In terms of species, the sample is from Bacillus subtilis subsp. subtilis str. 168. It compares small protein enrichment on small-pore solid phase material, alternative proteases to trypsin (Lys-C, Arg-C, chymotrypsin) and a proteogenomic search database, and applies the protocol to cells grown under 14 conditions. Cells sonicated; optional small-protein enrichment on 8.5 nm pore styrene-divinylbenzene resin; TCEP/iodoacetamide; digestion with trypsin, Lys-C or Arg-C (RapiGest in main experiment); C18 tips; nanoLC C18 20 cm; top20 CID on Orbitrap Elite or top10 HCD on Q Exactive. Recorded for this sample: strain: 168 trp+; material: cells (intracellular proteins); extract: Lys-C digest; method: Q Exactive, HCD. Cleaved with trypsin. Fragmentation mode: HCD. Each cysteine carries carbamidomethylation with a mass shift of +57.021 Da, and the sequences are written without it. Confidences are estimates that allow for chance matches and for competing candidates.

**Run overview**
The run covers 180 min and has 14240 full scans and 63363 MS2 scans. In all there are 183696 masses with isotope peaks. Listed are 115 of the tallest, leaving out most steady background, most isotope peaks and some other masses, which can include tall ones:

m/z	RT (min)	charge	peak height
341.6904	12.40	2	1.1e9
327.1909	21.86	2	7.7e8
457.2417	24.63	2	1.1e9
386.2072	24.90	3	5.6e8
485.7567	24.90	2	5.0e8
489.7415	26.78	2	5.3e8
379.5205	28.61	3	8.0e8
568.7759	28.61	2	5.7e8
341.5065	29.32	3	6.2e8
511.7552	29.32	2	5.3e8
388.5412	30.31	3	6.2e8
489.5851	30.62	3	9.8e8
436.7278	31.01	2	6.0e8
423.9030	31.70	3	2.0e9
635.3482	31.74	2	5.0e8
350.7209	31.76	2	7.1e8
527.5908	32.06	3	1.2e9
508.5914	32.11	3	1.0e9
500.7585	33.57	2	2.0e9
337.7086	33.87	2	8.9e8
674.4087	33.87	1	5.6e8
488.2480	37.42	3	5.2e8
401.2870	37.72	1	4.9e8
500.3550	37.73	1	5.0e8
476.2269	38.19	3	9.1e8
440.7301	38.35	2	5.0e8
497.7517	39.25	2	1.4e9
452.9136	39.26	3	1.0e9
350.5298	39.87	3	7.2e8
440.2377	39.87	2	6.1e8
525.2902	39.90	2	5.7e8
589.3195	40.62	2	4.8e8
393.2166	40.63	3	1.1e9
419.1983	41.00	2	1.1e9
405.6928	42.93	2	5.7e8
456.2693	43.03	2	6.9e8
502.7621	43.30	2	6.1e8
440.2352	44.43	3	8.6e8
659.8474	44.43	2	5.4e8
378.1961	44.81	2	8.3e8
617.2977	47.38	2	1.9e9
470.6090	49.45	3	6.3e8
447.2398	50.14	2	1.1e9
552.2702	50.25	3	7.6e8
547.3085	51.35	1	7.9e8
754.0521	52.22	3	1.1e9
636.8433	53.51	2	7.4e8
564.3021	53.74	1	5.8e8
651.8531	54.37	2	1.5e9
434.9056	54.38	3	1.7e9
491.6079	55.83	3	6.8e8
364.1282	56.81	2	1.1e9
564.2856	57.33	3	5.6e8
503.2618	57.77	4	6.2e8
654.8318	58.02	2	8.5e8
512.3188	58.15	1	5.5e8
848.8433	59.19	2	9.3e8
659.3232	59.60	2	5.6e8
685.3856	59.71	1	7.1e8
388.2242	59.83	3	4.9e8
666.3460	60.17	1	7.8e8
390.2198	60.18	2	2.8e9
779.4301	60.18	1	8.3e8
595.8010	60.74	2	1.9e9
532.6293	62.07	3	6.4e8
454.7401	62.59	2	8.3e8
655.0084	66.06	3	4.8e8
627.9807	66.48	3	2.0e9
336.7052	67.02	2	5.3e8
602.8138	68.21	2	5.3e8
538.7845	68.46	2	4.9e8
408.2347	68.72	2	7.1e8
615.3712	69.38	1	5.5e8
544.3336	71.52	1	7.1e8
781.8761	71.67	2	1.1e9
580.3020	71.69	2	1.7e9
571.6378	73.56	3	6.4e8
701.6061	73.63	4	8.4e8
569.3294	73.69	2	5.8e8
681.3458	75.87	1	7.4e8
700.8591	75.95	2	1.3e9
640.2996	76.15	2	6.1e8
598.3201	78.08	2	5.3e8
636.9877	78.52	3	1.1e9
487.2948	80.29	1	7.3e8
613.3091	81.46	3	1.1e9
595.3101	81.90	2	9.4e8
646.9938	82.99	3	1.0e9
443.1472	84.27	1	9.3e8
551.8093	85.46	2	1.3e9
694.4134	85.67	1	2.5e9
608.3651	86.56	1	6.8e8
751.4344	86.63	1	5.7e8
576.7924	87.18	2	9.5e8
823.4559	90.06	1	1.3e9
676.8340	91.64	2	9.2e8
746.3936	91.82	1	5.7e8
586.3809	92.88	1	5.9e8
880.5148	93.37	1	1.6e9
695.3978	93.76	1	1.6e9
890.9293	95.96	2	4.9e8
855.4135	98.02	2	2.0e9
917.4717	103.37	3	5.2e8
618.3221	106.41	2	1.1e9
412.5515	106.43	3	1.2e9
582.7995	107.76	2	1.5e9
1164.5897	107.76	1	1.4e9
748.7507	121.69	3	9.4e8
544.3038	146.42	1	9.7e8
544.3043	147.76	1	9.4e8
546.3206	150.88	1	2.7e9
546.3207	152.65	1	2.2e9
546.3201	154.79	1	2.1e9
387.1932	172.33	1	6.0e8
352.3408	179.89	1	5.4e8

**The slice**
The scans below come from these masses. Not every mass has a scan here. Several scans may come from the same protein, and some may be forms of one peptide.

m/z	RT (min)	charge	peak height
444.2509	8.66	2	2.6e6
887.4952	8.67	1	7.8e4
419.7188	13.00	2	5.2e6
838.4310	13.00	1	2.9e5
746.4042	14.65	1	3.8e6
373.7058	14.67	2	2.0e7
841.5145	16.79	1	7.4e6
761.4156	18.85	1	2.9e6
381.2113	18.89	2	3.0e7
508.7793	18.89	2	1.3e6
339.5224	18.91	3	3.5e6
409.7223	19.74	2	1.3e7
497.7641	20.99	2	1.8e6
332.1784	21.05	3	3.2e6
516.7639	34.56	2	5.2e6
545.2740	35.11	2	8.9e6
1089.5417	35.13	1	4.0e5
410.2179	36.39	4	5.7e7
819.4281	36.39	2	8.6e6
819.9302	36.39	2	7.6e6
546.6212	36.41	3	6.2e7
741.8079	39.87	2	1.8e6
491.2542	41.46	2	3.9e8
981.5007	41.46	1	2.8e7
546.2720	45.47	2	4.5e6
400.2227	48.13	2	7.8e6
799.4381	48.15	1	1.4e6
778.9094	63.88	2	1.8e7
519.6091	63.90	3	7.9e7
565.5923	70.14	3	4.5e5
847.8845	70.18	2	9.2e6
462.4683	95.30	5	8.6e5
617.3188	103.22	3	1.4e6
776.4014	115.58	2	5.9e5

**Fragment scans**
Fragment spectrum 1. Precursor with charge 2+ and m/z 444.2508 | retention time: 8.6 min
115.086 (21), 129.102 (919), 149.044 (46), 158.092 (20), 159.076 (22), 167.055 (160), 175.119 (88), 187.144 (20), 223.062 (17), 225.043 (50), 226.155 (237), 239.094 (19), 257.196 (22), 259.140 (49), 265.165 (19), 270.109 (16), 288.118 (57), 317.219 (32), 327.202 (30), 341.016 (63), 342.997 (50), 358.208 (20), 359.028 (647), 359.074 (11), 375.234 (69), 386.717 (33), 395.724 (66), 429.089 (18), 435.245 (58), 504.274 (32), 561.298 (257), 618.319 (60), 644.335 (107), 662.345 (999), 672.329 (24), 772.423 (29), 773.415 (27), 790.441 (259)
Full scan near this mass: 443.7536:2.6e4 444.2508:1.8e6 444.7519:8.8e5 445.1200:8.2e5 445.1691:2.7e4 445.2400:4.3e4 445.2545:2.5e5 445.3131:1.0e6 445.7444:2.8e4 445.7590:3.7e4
Candidates, best first:
* PKTGEVTR: secure
Source protein: Large ribosomal subunit protein uL24 (rplX, P0CI78)
Fragment matches:
  158.092 y1-NH3
  159.076 internal-TG
  175.119 y1
  226.155 b2
  259.140 y2-NH3
  270.109 internal-TGE-H2O
  288.118 internal-TGE
  327.202 b3
  358.208 y3-NH3
  375.234 y3
  386.717 y7-H2O++
  395.724 y7++
  435.245 precursor-H2O++
  504.274 y4
  561.298 y5
  644.335 y6-H2O
  662.345 y6
  772.423 y7-H2O
  773.415 y7-NH3
  790.441 y7

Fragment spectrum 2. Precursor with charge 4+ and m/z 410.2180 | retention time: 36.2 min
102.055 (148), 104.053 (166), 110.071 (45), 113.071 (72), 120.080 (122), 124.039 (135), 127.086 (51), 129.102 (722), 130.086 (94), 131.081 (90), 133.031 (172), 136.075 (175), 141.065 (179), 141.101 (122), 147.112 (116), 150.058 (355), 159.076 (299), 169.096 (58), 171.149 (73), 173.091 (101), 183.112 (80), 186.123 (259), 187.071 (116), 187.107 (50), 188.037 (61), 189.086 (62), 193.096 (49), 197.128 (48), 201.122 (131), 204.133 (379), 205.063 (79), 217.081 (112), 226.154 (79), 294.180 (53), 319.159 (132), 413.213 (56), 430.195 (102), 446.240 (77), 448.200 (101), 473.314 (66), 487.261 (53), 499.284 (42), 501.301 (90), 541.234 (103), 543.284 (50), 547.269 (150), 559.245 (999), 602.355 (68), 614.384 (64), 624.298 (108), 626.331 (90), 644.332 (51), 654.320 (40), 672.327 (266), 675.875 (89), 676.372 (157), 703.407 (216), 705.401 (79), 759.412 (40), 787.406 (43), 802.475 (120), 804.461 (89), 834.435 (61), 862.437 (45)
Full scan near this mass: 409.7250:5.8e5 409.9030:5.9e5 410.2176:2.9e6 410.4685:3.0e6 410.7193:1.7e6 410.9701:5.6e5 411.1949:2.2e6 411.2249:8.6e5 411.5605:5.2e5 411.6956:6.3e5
Candidates, best first:
* TGEVTRVGYKVEDGK: secure
Source protein: Large ribosomal subunit protein uL24 (rplX, P0CI78)
Fragment matches:
  102.055 immonium E
  129.102 y1-H2O
  130.086 y1-NH3
  131.081 a2
  136.075 immonium Y
  141.065 b2-H2O
  147.112 y1
  159.076 b2
  186.123 y2-H2O
  187.107 y2-NH3
  204.133 y2
  319.159 y3
  430.195 y4-H2O
  448.200 y4
  547.269 y5
  626.331 y11++
  644.332 b6
  675.875 y12++

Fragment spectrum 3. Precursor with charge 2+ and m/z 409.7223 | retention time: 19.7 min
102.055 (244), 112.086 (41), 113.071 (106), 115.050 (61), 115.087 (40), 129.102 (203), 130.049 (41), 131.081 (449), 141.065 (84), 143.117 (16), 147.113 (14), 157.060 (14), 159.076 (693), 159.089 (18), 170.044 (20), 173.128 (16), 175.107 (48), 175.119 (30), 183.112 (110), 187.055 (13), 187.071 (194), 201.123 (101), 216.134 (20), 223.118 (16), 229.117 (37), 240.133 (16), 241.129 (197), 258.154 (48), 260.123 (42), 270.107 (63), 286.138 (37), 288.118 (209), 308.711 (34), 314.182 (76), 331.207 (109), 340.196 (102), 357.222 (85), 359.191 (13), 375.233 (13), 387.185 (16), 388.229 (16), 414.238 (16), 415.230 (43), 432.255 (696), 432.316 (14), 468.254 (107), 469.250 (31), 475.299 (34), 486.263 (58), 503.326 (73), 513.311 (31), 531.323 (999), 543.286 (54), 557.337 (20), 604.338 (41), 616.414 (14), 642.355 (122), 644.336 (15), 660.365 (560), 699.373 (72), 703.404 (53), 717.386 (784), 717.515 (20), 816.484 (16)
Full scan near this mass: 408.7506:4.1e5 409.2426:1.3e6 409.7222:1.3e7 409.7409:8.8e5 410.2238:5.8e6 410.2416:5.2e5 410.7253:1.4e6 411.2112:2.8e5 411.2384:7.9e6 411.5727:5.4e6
Candidates, best first:
* TGEVTRVG: secure
Source protein: Large ribosomal subunit protein uL24 (rplX, P0CI78)
Fragment matches:
  102.055 immonium E
  112.086 immonium R-NH3
  131.081 a2
  141.065 b2-H2O
  159.076 b2
  173.128 internal-VT-CO
  175.107 y2
  183.112 internal-VT-H2O
  187.071 internal-GE
  201.123 internal-VT
  229.117 internal-EV
  258.154 internal-TR
  260.123 a3
  270.107 b3-H2O
  286.138 internal-GEV
  288.118 b3
  314.182 y3-NH3
  331.207 y3
  357.222 internal-VTR
  359.191 a4
  387.185 b4
  415.230 y4-NH3
  432.255 y4
  486.263 internal-EVTR
  513.311 y5-H2O
  531.323 y5
  642.355 y6-H2O
  644.336 b6
  660.365 y6
  699.373 y7-H2O
  717.386 y7

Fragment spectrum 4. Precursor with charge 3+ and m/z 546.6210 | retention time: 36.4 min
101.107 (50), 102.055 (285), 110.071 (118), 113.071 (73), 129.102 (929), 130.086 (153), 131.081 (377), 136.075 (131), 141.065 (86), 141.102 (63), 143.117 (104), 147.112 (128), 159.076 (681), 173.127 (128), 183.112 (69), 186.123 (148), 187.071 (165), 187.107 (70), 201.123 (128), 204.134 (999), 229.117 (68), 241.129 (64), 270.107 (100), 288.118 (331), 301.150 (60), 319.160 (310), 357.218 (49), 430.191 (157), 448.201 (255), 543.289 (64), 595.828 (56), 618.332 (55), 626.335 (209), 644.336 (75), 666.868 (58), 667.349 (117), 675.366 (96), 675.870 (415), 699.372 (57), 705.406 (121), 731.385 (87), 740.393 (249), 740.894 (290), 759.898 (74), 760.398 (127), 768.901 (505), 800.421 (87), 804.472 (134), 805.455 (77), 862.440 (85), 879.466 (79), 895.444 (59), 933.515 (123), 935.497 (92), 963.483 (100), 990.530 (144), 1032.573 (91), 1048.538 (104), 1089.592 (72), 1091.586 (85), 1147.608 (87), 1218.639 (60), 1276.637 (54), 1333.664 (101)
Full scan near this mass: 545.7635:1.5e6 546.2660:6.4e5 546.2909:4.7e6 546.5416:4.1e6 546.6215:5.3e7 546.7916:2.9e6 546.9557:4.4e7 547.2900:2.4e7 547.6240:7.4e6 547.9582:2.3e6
Same neutral mass as scan 2, in a different charge state and at about the same time. Recurring here: scan 2's b2, b6, y1, y2, y3, y4, y11++ and y12++.
Candidates, best first:
* TGEVTRVGYKVEDGK: secure
Source protein: Large ribosomal subunit protein uL24 (rplX, P0CI78)
Fragment matches:
  101.107 immonium K
  102.055 immonium E
  129.102 y1-H2O
  130.086 y1-NH3
  131.081 a2
  136.075 immonium Y
  141.065 b2-H2O
  147.112 y1
  159.076 b2
  173.127 internal-VT-CO
  183.112 internal-VT-H2O
  186.123 y2-H2O
  187.071 internal-GE
  187.107 y2-NH3
  201.123 internal-VT
  204.134 y2
  229.117 internal-EV
  270.107 b3-H2O
  288.118 b3
  301.150 y3-H2O
  319.160 y3
  430.191 y4-H2O
  448.201 y4
  595.828 b11++
  626.335 y11++
  644.336 b6
  666.868 y12-H2O++
  667.349 y12-NH3++
  675.366 y6
  675.870 y12++
  731.385 y13-H2O++
  740.393 y13++
  740.894 y13++ isotope
  759.898 y14-H2O++
  760.398 y14-H2O++ isotope
  768.901 y14++
  800.421 b8
  895.444 y8
  935.497 a9
  963.483 b9
  1091.586 b10

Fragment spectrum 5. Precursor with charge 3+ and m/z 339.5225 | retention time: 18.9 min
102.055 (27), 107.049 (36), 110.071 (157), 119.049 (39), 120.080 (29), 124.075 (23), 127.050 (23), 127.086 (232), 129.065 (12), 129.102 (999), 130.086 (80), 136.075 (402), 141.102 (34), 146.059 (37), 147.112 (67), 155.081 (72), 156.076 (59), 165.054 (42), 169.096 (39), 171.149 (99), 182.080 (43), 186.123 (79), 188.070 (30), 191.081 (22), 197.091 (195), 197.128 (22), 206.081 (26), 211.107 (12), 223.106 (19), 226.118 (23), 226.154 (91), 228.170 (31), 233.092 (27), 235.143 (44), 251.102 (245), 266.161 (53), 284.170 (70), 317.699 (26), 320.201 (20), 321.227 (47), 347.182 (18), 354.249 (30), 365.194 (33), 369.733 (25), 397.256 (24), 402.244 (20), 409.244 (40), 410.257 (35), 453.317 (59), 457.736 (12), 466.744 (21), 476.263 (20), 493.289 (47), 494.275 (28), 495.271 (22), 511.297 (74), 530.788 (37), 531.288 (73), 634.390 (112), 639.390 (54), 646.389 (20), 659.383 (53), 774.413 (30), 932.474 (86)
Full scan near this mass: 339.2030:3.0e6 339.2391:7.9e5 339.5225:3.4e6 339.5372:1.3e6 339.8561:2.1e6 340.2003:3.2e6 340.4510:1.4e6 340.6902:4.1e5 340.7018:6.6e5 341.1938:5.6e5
Candidates, best first:
* DYVKNIHK: secure
Source protein: Bifunctional protein GlmU (glmU, P14192)
Fragment matches:
  110.071 immonium H
  129.102 y1-H2O
  130.086 y1-NH3
  136.075 immonium Y
  147.112 y1
  251.102 a2
  266.161 y2-H2O
  284.170 y2
  320.201 y5++
  365.194 internal-NIH
  369.733 y6++
  397.256 y3
  493.289 y4-H2O
  494.275 y4-NH3
  511.297 y4
  639.390 y5

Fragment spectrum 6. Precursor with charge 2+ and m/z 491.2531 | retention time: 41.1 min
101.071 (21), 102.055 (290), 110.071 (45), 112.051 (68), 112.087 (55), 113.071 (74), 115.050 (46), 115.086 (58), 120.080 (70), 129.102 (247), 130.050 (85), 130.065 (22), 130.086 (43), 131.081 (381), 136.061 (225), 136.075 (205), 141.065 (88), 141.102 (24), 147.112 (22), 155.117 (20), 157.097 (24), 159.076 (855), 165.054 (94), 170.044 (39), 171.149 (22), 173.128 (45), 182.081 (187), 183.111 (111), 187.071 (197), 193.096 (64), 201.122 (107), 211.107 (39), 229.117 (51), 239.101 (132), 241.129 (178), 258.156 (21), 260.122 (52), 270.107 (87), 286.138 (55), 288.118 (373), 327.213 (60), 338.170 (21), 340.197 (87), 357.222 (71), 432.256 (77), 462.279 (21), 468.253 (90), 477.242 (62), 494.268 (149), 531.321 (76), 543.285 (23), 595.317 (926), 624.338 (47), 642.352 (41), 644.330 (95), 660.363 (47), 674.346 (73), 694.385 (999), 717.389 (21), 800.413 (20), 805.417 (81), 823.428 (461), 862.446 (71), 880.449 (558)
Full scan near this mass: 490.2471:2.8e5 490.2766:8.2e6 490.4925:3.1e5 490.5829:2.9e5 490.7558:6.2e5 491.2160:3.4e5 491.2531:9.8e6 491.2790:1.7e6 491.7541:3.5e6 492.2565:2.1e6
Compared with scan 3, this peptide measures about 163.06 Da heavier. Shared peaks include that scan's b2, b3 and b6. Shifted by that mass: that scan's y2 to 338.170 (y3 here), y3 to 494.268 (y4 here), y4 to 595.317 (y5 here), y5 to 694.385 (y6 here), y6 to 823.428 (y7 here).
Candidates, best first:
* TGEVTRVGY: secure
Source protein: Large ribosomal subunit protein uL24 (rplX, P0CI78)
Fragment matches:
  102.055 immonium E
  112.087 immonium R-NH3
  129.102 internal-VG-CO
  131.081 a2
  136.075 immonium Y
  141.065 b2-H2O
  157.097 internal-VG
  159.076 b2
  173.128 internal-VT-CO
  182.081 y1
  183.111 internal-VT-H2O
  187.071 internal-GE
  201.122 internal-VT
  211.107 internal-EV-H2O
  229.117 internal-EV
  239.101 y2
  258.156 internal-TR
  260.122 a3
  270.107 b3-H2O
  286.138 internal-GEV
  288.118 b3
  338.170 y3
  357.222 internal-VTR
  477.242 y4-NH3
  494.268 y4
  595.317 y5
  644.330 b6
  694.385 y6
  805.417 y7-H2O
  823.428 y7
  880.449 y8

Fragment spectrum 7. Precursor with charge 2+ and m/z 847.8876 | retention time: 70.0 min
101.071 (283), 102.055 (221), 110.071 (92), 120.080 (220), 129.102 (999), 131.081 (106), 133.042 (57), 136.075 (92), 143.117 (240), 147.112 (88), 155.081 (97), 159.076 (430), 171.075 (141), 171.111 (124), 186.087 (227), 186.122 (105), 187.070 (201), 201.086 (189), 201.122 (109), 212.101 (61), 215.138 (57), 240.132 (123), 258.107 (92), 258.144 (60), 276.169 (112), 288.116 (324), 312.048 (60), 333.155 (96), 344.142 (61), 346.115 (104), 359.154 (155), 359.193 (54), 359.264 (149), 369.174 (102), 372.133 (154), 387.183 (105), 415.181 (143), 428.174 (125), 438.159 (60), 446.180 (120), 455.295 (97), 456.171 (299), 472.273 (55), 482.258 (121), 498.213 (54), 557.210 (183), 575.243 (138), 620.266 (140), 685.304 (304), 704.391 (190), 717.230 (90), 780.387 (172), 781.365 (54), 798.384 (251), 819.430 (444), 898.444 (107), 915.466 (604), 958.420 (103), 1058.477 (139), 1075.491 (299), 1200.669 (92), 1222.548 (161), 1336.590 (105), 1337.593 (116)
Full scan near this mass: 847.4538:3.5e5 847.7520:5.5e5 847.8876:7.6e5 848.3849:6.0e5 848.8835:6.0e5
Candidates, best first:
* TGEANFCPNCGQKLV: secure
Source protein: Uncharacterized protein YdjI (ydjI, O34789)
Fragment matches:
  101.071 immonium Q
  102.055 immonium E
  120.080 immonium F
  131.081 a2
  133.042 immonium C(cam)
  159.076 b2
  258.107 internal-GEA
  288.116 b3
  333.155 internal-ANF
  346.115 internal-CGQ
  359.154 b4
  359.264 y3
  372.133 internal-CPN
  456.171 b5-NH3
  557.210 internal-PNCGQ
  620.266 b6
  685.304 internal-PNCGQK
  898.444 y8-NH3
  915.466 y8
  1058.477 y9-NH3
  1075.491 y9
  1222.548 y10
  1336.590 y11
  1337.593 y11 isotope

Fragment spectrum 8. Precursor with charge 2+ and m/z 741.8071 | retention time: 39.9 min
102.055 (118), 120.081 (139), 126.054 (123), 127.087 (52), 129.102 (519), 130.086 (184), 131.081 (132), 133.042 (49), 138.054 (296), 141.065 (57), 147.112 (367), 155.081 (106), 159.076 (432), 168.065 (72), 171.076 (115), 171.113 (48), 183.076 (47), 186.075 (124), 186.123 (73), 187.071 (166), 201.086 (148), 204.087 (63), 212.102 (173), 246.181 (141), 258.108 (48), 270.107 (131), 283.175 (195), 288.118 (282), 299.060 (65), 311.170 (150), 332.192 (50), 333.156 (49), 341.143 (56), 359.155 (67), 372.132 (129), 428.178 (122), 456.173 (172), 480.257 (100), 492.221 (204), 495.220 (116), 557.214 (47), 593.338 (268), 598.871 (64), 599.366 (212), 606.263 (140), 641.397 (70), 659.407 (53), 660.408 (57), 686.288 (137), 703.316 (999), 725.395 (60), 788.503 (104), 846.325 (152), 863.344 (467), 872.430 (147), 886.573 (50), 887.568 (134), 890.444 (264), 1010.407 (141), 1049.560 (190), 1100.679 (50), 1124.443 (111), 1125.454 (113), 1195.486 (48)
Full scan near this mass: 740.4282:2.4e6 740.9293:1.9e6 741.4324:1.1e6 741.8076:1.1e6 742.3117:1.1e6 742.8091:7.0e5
Against scan 7, this peptide measures about 212.16 Da lighter. The peaks in common include scan 7's b2, b3 and b4. Moved by the same mass: that scan's y8 to 703.316 (y6 here), y9 to 863.344 (y7 here), y10 to 1010.407 (y8 here).
Candidates, best first:
* TGEANFCPNCGQK: secure
Source protein: Uncharacterized protein YdjI (ydjI, O34789)
Fragment matches:
  102.055 immonium E
  120.081 immonium F
  129.102 y1-H2O
  130.086 y1-NH3
  131.081 a2
  133.042 immonium C(cam)
  141.065 b2-H2O
  147.112 y1
  159.076 b2
  183.076 internal-EA-H2O
  187.071 internal-GE
  201.086 internal-EA
  212.102 internal-PN
  258.108 internal-GEA
  270.107 b3-H2O
  288.118 b3
  332.192 y3
  333.156 internal-ANF
  341.143 b4-H2O
  359.155 b4
  372.132 internal-CPN
  456.173 b5-NH3
  492.221 y4
  557.214 internal-PNCGQ
  606.263 y5
  686.288 y6-NH3
  703.316 y6
  846.325 y7-NH3
  863.344 y7
  1010.407 y8
  1195.486 y10

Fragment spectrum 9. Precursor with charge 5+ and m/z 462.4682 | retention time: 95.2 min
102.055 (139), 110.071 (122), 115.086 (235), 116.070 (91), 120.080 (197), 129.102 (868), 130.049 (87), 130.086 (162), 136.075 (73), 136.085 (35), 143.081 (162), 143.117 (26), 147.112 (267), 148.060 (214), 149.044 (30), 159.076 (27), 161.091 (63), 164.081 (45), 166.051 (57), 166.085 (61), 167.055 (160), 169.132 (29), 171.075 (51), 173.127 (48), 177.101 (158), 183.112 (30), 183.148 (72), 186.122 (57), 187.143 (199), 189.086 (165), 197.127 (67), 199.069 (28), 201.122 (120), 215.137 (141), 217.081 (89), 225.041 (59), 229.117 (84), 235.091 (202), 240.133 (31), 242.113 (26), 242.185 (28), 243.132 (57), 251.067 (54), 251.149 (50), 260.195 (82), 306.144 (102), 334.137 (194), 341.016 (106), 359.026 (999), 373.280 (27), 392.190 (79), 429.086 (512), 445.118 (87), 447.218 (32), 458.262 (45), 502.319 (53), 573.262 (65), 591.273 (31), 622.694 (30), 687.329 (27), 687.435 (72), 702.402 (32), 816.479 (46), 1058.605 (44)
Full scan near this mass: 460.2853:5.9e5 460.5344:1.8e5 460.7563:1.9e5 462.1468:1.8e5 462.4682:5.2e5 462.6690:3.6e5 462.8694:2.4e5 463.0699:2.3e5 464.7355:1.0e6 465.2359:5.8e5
Candidates, best first:
* AASTLTIKDLHVEIEGKEILK: probable
Source protein: Vegetative protein 296 (sufC, P80866)
Fragment matches:
  102.055 immonium E
  110.071 immonium H
  115.086 a2
  129.102 y1-H2O
  130.086 y1-NH3
  143.081 b2
  147.112 y1
  187.143 y3++
  242.185 y2-H2O
  260.195 y2
  373.280 y3
  502.319 y4
  687.435 y6
  816.479 y7
  1058.605 y9

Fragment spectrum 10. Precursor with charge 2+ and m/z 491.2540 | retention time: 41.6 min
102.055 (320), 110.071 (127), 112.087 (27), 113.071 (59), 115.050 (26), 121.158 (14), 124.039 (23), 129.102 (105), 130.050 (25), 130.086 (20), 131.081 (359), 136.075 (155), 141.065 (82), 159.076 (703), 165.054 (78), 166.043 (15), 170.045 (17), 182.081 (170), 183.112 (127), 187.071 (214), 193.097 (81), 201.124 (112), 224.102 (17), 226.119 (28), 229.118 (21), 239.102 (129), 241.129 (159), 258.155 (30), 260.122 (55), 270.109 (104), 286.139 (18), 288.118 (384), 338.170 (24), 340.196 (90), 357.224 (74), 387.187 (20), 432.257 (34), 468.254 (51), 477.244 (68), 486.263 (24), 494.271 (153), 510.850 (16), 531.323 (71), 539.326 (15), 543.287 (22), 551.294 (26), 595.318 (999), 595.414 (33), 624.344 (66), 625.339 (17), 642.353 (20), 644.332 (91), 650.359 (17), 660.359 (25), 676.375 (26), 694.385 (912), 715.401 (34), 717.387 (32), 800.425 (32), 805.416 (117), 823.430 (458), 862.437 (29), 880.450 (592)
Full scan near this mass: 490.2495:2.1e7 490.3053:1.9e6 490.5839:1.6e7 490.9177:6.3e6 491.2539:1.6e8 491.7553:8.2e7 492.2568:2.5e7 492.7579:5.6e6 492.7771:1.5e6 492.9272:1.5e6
The same precursor as scan 6. Shared peaks include scan 6's y1, y2, y3, y4, y5, y6, y7 and y8.
Candidates, best first:
* TGEVTRVGY: secure
Source protein: Large ribosomal subunit protein uL24 (rplX, P0CI78)
Fragment matches:
  102.055 immonium E
  112.087 immonium R-NH3
  131.081 a2
  136.075 immonium Y
  141.065 b2-H2O
  159.076 b2
  182.081 y1
  183.112 internal-VT-H2O
  187.071 internal-GE
  201.124 internal-VT
  229.118 internal-EV
  239.102 y2
  258.155 internal-TR
  260.122 a3
  270.109 b3-H2O
  286.139 internal-GEV
  288.118 b3
  338.170 y3
  357.224 internal-VTR
  387.187 b4
  477.244 y4-NH3
  486.263 internal-EVTR
  494.271 y4
  595.318 y5
  644.332 b6
  676.375 y6-H2O
  694.385 y6
  800.425 b8
  805.416 y7-H2O
  823.430 y7
  862.437 y8-H2O
  880.450 y8

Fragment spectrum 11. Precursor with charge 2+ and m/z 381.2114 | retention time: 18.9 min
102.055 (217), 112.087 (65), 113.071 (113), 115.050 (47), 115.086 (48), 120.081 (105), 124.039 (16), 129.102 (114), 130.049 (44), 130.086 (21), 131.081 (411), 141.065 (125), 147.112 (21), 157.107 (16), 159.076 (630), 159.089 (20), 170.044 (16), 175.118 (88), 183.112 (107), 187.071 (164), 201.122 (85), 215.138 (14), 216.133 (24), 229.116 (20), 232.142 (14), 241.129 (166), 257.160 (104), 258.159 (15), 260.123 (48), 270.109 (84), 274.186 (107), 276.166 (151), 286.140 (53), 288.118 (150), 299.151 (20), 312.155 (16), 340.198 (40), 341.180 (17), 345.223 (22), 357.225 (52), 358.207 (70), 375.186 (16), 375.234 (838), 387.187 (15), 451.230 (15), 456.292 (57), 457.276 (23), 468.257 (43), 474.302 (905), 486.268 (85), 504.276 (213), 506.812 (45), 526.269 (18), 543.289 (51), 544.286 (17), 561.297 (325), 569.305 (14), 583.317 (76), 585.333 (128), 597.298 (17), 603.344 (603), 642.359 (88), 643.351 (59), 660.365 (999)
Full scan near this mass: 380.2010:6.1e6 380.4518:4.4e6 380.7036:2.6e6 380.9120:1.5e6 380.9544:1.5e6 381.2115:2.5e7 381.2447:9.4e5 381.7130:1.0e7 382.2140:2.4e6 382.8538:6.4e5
Relative to scan 3, the neutral mass is about 57.02 Da lighter. The peaks in common include that scan's b2, b3 and b4. Moved by the same mass: that scan's y3 to 274.186 (y2 here), y4 to 375.234 (y3 here), y5 to 474.302 (y4 here), y6 to 603.344 (y5 here), y7 to 660.365 (y6 here).
Candidates, best first:
* TGEVTRV: secure
Source protein: Large ribosomal subunit protein uL24 (rplX, P0CI78)
Fragment matches:
  102.055 immonium E
  112.087 immonium R-NH3
  131.081 a2
  141.065 b2-H2O
  159.076 b2
  183.112 internal-VT-H2O
  187.071 internal-GE
  201.122 internal-VT
  229.116 internal-EV
  257.160 y2-NH3
  260.123 a3
  270.109 b3-H2O
  274.186 y2
  286.140 internal-GEV
  288.118 b3
  357.225 y3-H2O
  358.207 y3-NH3
  375.234 y3
  387.187 b4
  456.292 y4-H2O
  457.276 y4-NH3
  474.302 y4
  486.268 internal-EVTR
  585.333 y5-H2O
  603.344 y5
  642.359 y6-H2O
  660.365 y6

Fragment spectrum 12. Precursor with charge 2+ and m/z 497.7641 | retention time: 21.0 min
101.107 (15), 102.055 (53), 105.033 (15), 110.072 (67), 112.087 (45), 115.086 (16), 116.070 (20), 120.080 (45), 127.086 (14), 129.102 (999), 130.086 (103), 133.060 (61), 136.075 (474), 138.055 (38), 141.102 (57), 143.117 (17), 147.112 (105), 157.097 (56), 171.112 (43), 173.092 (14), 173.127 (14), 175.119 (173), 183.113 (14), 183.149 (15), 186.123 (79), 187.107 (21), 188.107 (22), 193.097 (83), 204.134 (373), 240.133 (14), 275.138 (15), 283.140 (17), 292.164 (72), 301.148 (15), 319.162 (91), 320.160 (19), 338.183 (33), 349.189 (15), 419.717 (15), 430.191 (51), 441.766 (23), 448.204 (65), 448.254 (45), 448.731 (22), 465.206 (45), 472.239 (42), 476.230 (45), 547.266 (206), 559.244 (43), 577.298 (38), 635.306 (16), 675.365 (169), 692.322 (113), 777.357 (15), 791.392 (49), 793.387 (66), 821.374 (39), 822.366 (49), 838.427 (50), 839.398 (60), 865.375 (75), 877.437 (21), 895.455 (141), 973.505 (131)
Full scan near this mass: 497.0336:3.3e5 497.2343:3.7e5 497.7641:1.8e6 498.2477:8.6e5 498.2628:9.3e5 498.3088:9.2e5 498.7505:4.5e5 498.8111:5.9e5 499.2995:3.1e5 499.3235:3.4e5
Compared with scan 4, the neutral mass is about 643.33 Da lighter. Recurring here: scan 4's y1, y2, y3, y4, y6 and y8. Moved by the same mass: that scan's b8 to 157.097 (b2 here), b9 to 320.160 (b3 here), b10 to 448.254 (b4 here).
Candidates, best first:
* VGYKVEDGK: secure
Source protein: Large ribosomal subunit protein uL24 (rplX, P0CI78)
Fragment matches:
  101.107 immonium K
  102.055 immonium E
  129.102 a2
  130.086 y1-NH3
  136.075 immonium Y
  147.112 y1
  157.097 b2
  186.123 y2-H2O
  187.107 y2-NH3
  204.134 y2
  292.164 a3
  301.148 y3-H2O
  319.162 y3
  320.160 b3
  338.183 y6++
  419.717 y7++
  430.191 y4-H2O
  448.204 y4
  448.254 b4
  472.239 internal-KVED
  547.266 y5
  675.365 y6
  791.392 b7
  838.427 y7
  877.437 y8-H2O
  895.455 y8

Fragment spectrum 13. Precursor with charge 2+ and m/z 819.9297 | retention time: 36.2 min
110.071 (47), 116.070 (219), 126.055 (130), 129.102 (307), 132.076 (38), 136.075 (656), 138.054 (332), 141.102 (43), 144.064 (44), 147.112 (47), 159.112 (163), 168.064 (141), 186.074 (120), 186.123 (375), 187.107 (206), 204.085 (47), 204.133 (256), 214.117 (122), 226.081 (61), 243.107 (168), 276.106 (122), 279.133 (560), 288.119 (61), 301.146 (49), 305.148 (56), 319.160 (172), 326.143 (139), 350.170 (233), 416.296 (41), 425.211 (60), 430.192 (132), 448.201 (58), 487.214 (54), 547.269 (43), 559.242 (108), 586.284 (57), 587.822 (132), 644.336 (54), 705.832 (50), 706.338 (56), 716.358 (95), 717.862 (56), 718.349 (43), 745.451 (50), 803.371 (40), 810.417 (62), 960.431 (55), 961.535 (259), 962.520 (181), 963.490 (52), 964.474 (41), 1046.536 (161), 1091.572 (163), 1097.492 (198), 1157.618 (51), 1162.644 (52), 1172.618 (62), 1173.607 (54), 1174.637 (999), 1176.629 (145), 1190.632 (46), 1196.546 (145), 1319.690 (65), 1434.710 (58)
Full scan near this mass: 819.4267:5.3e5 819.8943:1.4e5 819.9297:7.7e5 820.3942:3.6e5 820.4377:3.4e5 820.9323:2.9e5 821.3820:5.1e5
Candidates, best first:
* TGEVTRVGYKVEDGK selected as M+1: secure
Source protein: Large ribosomal subunit protein uL24 (rplX, P0CI78)
Fragment matches:
  129.102 y1-H2O
  136.075 immonium Y
  147.112 y1
  186.123 y2-H2O
  187.107 y2-NH3
  204.133 y2
  288.119 b3
  301.146 y3-H2O
  319.160 y3
  430.192 y4-H2O
  448.201 y4
  547.269 y5
  644.336 b6
  717.862 b13++
  810.417 precursor-H2O++
  963.490 b9
  1091.572 b10
  1162.644 a11
  1173.607 b11-NH3
  1190.632 b11
  1319.690 b12
  1434.710 b13

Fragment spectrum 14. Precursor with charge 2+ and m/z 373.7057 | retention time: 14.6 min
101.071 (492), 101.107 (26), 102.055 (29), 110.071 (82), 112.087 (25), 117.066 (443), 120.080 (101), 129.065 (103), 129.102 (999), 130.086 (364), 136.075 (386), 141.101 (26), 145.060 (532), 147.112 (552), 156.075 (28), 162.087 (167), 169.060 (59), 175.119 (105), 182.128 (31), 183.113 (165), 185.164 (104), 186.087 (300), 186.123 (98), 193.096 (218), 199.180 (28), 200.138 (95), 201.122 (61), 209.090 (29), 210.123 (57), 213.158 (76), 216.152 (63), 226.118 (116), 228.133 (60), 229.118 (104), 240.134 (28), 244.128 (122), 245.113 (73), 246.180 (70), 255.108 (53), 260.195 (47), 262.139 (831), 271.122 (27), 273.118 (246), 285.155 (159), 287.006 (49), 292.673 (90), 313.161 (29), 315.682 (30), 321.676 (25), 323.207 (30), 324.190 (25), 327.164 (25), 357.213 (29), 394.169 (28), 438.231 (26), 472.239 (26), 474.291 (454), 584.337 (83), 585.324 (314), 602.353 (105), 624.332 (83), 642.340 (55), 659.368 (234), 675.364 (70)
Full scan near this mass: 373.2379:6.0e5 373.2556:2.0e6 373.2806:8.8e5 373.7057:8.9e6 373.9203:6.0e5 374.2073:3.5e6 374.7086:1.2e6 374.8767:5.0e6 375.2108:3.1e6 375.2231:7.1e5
Candidates, best first:
* SGQVLDK: secure
Source protein: Large ribosomal subunit protein uL24 (rplX, P0CI78)
Fragment matches:
  101.071 immonium Q
  101.107 immonium K
  117.066 a2
  129.102 y1-H2O
  130.086 y1-NH3
  145.060 b2
  147.112 y1
  185.164 internal-VL-CO
  186.087 internal-GQ
  200.138 internal-QV-CO
  201.122 internal-LD-CO
  213.158 internal-VL
  228.133 internal-QV
  229.118 internal-LD
  244.128 y2-H2O
  245.113 y2-NH3
  255.108 b3-H2O
  262.139 y2
  273.118 b3
  285.155 internal-GQV
  292.673 y5-H2O++
  321.676 y6-NH3++
  357.213 y3-H2O
  474.291 y4
  584.337 y5-H2O
  585.324 y5-NH3
  602.353 y5
  642.340 y6-NH3
  659.368 y6

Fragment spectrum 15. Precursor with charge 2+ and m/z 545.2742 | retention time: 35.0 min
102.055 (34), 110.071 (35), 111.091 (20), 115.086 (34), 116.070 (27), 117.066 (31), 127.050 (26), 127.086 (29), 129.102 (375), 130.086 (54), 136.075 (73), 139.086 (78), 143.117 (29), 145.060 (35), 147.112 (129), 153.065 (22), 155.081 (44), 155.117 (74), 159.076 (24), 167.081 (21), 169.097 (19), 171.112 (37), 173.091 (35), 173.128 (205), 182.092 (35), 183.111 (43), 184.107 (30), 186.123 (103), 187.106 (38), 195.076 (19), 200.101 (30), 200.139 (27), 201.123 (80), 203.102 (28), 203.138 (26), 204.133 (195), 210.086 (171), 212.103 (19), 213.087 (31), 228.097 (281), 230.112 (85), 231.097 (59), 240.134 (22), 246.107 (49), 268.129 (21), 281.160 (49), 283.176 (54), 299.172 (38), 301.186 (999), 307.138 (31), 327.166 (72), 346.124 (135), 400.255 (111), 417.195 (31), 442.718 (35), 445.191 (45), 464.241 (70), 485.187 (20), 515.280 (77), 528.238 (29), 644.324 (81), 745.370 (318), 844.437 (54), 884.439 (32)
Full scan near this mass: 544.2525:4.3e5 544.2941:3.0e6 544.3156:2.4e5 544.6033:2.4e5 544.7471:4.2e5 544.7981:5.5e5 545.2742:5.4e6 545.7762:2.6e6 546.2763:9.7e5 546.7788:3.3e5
Candidates, best first:
* GSTVTEDVPGK: secure
Source protein: Bifunctional protein GlmU (glmU, P14192)
Fragment matches:
  102.055 immonium E
  117.066 a2
  127.050 b2-H2O
  127.086 internal-PG-CO
  129.102 y1-H2O
  130.086 y1-NH3
  145.060 b2
  147.112 y1
  155.081 internal-PG
  173.128 internal-TV-CO
  183.111 internal-TV-H2O
  186.123 y2-H2O
  187.106 y2-NH3
  201.123 internal-TV
  203.102 internal-TE-CO
  204.133 y2
  213.087 internal-TE-H2O
  228.097 b3-H2O
  231.097 internal-TE
  246.107 b3
  283.176 y3-H2O
  301.186 y3
  327.166 b4-H2O
  346.124 internal-TED
  400.255 y4
  445.191 internal-VTED
  464.241 y9-H2O++
  515.280 y5
  644.324 y6
  745.370 y7
  844.437 y8

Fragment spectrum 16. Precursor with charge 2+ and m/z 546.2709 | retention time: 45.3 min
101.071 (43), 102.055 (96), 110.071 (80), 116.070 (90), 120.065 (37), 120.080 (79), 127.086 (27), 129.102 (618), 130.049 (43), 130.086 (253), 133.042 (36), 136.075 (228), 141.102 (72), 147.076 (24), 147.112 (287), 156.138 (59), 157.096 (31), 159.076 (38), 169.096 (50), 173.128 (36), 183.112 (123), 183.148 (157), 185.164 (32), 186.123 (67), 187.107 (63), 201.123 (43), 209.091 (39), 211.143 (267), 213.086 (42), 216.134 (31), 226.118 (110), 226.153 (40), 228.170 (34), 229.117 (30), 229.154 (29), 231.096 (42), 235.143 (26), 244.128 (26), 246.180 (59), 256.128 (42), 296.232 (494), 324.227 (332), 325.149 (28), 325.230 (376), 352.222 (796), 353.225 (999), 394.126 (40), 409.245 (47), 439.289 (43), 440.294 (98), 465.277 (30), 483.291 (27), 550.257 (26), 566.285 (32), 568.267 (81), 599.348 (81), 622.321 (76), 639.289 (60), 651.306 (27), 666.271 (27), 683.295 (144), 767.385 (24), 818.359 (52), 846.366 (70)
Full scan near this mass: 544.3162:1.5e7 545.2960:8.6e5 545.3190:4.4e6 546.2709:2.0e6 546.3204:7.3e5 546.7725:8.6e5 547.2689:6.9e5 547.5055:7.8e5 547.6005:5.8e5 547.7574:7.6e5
Candidates, best first:
* [Gln->pyro-Glu]-QVNKDDYVK: secure
Source protein: Bifunctional protein GlmU (glmU, P14192)
Fragment matches:
  101.071 immonium Q
  129.102 y1-H2O
  130.086 y1-NH3
  136.075 immonium Y
  147.112 y1
  183.112 a2
  228.170 y2-H2O
  229.154 y2-NH3
  246.180 y2
  325.149 b3
  409.245 y3
  550.257 b5-H2O
  568.267 b5
  639.289 y5
  666.271 b6-NH3
  683.295 b6
  767.385 y6
  818.359 a7
  846.366 b7

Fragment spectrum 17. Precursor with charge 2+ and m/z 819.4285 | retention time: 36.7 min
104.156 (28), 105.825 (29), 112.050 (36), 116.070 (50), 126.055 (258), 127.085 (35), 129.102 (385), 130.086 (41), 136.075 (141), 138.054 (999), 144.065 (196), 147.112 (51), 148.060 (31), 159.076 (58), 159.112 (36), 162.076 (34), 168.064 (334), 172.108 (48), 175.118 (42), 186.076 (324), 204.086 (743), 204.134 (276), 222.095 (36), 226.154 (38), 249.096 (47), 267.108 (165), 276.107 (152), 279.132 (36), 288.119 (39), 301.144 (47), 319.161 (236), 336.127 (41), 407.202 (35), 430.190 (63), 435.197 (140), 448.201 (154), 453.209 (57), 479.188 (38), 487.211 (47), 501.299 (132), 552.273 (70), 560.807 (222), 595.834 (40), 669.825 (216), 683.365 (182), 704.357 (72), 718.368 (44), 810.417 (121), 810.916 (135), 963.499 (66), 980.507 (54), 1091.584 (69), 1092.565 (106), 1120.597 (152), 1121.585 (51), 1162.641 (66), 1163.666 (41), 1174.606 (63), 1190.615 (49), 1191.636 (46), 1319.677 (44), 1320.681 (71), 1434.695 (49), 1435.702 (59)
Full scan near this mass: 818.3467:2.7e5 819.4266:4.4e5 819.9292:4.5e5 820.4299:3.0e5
The same neutral mass as scan 2, in a different charge state. The peaks in common include scan 2's b2, y1, y2, y3 and y4.
Candidates, best first:
* TGEVTRVGYKVEDGK: secure
Source protein: Large ribosomal subunit protein uL24 (rplX, P0CI78)
Fragment matches:
  129.102 y1-H2O
  130.086 y1-NH3
  136.075 immonium Y
  147.112 y1
  159.076 b2
  204.134 y2
  288.119 b3
  319.161 y3
  430.190 y4-H2O
  448.201 y4
  595.834 b11++
  810.417 precursor-H2O++
  810.916 precursor-NH3++
  1091.584 b10

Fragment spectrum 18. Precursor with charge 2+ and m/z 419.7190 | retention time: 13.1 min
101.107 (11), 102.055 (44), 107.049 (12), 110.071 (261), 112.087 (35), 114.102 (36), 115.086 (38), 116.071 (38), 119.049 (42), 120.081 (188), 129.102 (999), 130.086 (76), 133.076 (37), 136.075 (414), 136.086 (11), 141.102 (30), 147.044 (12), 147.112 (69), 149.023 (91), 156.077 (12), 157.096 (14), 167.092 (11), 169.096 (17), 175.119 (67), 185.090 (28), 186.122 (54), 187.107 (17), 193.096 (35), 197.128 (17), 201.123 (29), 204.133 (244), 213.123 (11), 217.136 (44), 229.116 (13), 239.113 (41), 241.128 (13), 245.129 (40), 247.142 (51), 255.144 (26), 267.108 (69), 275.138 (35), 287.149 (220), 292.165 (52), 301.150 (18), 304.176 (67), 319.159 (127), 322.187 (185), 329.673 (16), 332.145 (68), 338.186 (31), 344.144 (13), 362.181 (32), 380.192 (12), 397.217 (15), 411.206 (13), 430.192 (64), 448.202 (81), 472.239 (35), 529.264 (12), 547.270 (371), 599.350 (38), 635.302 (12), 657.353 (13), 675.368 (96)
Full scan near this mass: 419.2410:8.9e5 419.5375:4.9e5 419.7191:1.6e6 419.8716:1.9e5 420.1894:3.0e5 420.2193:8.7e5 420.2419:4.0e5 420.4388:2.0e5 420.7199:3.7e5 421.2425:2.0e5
Against scan 12, this peptide measures about 156.09 Da lighter. Recurring here: that scan's y1, y2, y3, y4, y5, y6 and y6++. Shifted by that mass: scan 12's b4 to 292.165 (b2 here), b7 to 635.302 (b5 here).
Candidates, best first:
* YKVEDGK: secure
Source protein: Large ribosomal subunit protein uL24 (rplX, P0CI78)
Fragment matches:
  101.107 immonium K
  102.055 immonium E
  129.102 y1-H2O
  130.086 y1-NH3
  136.075 immonium Y
  147.112 y1
  186.122 y2-H2O
  187.107 y2-NH3
  204.133 y2
  275.138 b2-NH3
  292.165 b2
  301.150 y3-H2O
  319.159 y3
  329.673 y6-NH3++
  338.186 y6++
  344.144 internal-VED
  411.206 precursor-NH3++
  430.192 y4-H2O
  448.202 y4
  472.239 internal-KVED
  529.264 y5-H2O
  547.270 y5
  635.302 b5
  657.353 y6-H2O
  675.368 y6

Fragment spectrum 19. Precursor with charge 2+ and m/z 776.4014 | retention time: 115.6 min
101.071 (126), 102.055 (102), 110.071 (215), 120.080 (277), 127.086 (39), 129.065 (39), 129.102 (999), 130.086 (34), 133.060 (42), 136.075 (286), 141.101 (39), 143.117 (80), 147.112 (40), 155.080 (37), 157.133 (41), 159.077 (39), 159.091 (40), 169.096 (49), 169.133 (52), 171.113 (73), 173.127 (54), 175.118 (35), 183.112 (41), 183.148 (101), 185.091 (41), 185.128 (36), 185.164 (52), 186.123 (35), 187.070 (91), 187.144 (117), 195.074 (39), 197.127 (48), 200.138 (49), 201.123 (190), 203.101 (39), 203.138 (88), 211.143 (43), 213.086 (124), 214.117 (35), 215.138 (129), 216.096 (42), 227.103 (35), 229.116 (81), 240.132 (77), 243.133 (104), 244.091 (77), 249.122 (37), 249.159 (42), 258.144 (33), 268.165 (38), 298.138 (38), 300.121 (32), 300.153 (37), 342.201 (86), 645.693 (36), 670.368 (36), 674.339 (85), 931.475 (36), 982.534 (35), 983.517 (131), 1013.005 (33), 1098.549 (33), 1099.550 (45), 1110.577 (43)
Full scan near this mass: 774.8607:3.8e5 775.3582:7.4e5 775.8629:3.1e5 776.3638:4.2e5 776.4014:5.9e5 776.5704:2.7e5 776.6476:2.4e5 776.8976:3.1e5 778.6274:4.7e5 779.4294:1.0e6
Candidates, best first: unassigned

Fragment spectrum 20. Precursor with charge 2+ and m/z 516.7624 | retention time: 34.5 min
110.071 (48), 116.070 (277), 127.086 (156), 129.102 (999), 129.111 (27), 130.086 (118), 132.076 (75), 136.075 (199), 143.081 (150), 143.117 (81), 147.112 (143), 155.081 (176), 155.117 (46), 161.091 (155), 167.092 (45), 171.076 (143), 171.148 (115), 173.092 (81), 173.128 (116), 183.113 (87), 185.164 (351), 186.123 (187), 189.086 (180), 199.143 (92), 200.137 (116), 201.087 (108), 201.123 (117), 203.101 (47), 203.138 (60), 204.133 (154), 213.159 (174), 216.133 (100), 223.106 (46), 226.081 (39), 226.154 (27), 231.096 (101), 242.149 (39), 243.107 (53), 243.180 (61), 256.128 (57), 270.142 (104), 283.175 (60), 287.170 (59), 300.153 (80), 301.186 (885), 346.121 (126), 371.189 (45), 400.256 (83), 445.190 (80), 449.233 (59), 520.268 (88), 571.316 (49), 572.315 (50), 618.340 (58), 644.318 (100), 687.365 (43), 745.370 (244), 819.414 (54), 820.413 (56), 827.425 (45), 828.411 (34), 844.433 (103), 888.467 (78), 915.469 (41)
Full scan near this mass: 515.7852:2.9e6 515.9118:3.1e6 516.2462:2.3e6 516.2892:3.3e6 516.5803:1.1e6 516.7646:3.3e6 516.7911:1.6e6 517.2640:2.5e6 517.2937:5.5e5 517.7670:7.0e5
Relative to scan 15, this peptide measures about 57.02 Da lighter. Shared peaks include that scan's y1, y2, y3, y4, y6, y7 and y8. Moved by the same mass: scan 15's b3 to 189.086 (b2 here).
Candidates, best first:
* STVTEDVPGK: secure
Source protein: Bifunctional protein GlmU (glmU, P14192)
Fragment matches:
  129.102 y1-H2O
  130.086 y1-NH3
  147.112 y1
  161.091 a2
  171.076 b2-H2O
  186.123 y2-H2O
  189.086 b2
  204.133 y2
  270.142 b3-H2O
  283.175 y3-H2O
  301.186 y3
  346.121 internal-TED
  371.189 b4-H2O
  400.256 y4
  445.190 internal-VTED
  644.318 y6
  745.370 y7
  844.433 y8

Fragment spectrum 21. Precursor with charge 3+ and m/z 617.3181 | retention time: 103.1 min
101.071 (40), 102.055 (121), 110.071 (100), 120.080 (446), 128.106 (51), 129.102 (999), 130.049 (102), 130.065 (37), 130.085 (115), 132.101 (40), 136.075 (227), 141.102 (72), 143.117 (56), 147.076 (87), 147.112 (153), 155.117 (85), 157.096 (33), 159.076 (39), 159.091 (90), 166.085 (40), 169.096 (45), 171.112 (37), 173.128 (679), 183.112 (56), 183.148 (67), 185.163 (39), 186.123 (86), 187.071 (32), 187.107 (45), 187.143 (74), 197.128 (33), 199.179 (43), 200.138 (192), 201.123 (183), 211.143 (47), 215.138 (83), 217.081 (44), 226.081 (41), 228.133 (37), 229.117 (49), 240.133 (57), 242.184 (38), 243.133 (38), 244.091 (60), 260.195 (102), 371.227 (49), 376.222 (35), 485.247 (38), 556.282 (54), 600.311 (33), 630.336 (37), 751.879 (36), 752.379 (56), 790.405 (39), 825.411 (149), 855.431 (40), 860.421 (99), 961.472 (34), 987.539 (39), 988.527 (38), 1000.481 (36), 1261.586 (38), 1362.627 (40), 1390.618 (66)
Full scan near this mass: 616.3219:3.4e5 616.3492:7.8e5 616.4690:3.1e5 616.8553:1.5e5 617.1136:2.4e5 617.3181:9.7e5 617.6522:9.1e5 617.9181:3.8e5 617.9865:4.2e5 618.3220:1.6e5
Candidates, best first:
* SIFNEARLETWNELK: probable
Source protein: Uncharacterized protein YuaE (yuaE, O32078)
Fragment matches:
  102.055 immonium E
  120.080 immonium F
  129.102 y1-H2O
  130.085 y1-NH3
  147.112 y1
  159.091 immonium W
  173.128 a2
  183.112 b2-H2O
  201.123 b2
  242.184 y2-H2O
  260.195 y2
  371.227 y3-H2O
  630.336 y10++
  751.879 y12++
  752.379 y12++ isotope
  790.405 y6
  825.411 y13++

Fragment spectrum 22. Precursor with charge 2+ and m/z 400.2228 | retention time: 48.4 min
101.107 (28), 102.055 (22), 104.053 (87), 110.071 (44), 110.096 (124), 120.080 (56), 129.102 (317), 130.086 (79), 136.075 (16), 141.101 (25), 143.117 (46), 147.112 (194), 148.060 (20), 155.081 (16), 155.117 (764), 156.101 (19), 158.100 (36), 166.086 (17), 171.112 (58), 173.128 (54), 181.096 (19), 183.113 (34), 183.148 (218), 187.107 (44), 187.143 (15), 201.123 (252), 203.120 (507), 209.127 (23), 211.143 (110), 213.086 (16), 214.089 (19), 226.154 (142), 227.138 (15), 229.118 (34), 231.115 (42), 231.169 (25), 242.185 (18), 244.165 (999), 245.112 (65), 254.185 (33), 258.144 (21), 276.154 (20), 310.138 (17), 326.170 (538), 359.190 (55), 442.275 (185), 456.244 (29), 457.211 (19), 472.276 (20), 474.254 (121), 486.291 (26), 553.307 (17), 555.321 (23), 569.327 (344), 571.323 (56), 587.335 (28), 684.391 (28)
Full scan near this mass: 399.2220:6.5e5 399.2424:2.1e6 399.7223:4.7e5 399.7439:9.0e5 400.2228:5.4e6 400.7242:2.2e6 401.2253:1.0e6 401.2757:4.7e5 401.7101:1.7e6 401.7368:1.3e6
Candidates, best first:
* VMPLDPK: secure
Source protein: Large ribosomal subunit protein uL24 (rplX, P0CI78)
Fragment matches:
  101.107 immonium K
  104.053 immonium M
  129.102 y1-H2O
  130.086 y1-NH3
  147.112 y1
  203.120 a2
  226.154 y2-H2O
  227.138 y2-NH3
  231.115 b2
  244.165 y2
  326.170 internal-PLD
  359.190 y3
  457.211 internal-MPLD
  472.276 y4
  569.327 y5

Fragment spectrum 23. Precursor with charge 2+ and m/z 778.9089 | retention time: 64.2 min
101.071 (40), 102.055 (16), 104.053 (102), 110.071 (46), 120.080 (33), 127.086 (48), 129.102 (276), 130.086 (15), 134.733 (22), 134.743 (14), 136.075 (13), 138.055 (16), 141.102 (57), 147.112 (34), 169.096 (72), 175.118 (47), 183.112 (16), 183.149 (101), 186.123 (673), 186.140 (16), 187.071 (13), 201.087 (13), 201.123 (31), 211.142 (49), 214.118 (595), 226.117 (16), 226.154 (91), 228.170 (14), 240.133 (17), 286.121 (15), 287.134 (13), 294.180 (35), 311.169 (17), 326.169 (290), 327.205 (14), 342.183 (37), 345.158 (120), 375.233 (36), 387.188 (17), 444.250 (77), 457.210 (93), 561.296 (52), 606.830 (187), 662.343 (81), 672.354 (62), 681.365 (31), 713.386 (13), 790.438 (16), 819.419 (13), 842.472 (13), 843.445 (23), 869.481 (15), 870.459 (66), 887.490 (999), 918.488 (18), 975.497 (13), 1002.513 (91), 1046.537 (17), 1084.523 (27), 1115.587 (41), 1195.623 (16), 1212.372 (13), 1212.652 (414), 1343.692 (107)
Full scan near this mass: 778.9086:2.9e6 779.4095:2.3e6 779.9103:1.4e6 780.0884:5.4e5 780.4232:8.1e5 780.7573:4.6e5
Compared with scan 1, the neutral mass is about 669.32 Da heavier. Shared peaks include that scan's y1, y3, y5, y6 and y7.
Candidates, best first:
* NVMPLDPKTGEVTR: secure
Source protein: Large ribosomal subunit protein uL24 (rplX, P0CI78)
Fragment matches:
  102.055 immonium E
  104.053 immonium M
  175.118 y1
  183.112 internal-VT-H2O
  183.149 internal-PL-CO
  186.123 a2
  187.071 internal-GE
  201.123 internal-VT
  211.142 internal-PL
  214.118 b2
  226.154 internal-PK
  326.169 internal-PLD
  342.183 internal-MPL
  345.158 b3
  375.233 y3
  387.188 internal-TGEV
  444.250 y8++
  457.210 internal-MPLD
  561.296 y5
  606.830 y11++
  662.343 y6
  672.354 y12++
  790.438 y7
  869.481 y8-H2O
  870.459 y8-NH3
  887.490 y8
  1002.513 y9
  1195.623 y11-NH3
  1212.652 y11
  1343.692 y12

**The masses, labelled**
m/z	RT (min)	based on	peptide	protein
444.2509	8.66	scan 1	PKTGEVTR	rplX
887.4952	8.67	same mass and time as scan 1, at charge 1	PKTGEVTR	rplX
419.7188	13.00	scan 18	YKVEDGK	rplX
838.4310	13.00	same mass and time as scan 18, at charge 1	YKVEDGK	rplX
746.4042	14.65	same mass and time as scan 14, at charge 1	SGQVLDK	rplX
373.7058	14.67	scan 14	SGQVLDK	rplX
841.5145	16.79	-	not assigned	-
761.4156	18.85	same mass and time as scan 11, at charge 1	TGEVTRV	rplX
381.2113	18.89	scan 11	TGEVTRV	rplX
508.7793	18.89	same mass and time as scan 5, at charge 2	DYVKNIHK	glmU
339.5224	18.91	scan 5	DYVKNIHK	glmU
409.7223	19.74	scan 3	TGEVTRVG	rplX
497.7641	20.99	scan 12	VGYKVEDGK	rplX
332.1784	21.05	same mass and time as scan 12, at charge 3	VGYKVEDGK	rplX
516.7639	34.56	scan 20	STVTEDVPGK	glmU
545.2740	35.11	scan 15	GSTVTEDVPGK	glmU
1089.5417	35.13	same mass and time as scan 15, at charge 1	GSTVTEDVPGK	glmU
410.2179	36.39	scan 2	TGEVTRVGYKVEDGK	rplX
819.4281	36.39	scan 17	TGEVTRVGYKVEDGK	rplX
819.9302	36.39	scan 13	TGEVTRVGYKVEDGK selected as M+1	rplX
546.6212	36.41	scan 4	TGEVTRVGYKVEDGK	rplX
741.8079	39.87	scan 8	TGEANFCPNCGQK	ydjI
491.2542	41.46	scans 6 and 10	TGEVTRVGY	rplX
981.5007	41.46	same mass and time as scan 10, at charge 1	TGEVTRVGY	rplX
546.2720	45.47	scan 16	[Gln->pyro-Glu]-QVNKDDYVK	glmU
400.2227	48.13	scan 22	VMPLDPK	rplX
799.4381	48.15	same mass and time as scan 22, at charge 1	VMPLDPK	rplX
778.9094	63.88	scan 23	NVMPLDPKTGEVTR	rplX
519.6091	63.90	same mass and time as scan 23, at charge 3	NVMPLDPKTGEVTR	rplX
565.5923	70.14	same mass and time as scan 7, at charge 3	TGEANFCPNCGQKLV	ydjI
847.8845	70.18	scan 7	TGEANFCPNCGQKLV	ydjI
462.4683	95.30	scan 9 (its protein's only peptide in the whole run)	AASTLTIKDLHVEIEGKEILK	sufC (rests on one peptide)
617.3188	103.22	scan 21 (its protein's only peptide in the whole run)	SIFNEARLETWNELK	yuaE (rests on one peptide)
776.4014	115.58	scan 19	not assigned	-

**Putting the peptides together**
- Scans 1, 2, 3, 4, 6, 10, 11, 12, 13, 14, 17, 18, 22 and 23: 10 peptides of Large ribosomal subunit protein uL24 (rplX, P0CI78). These scans cover residues 67-89 and 97-103 of its 103 residues.
- Scans 5, 15, 16 and 20: 4 peptides of Bifunctional protein GlmU (glmU, P14192). These scans cover residues 424-434 and 443-455 of its 456 residues.
- Scans 7 and 8: 2 peptides of Uncharacterized protein YdjI (ydjI, O34789). These scans cover residues 309-323 of its 323 residues.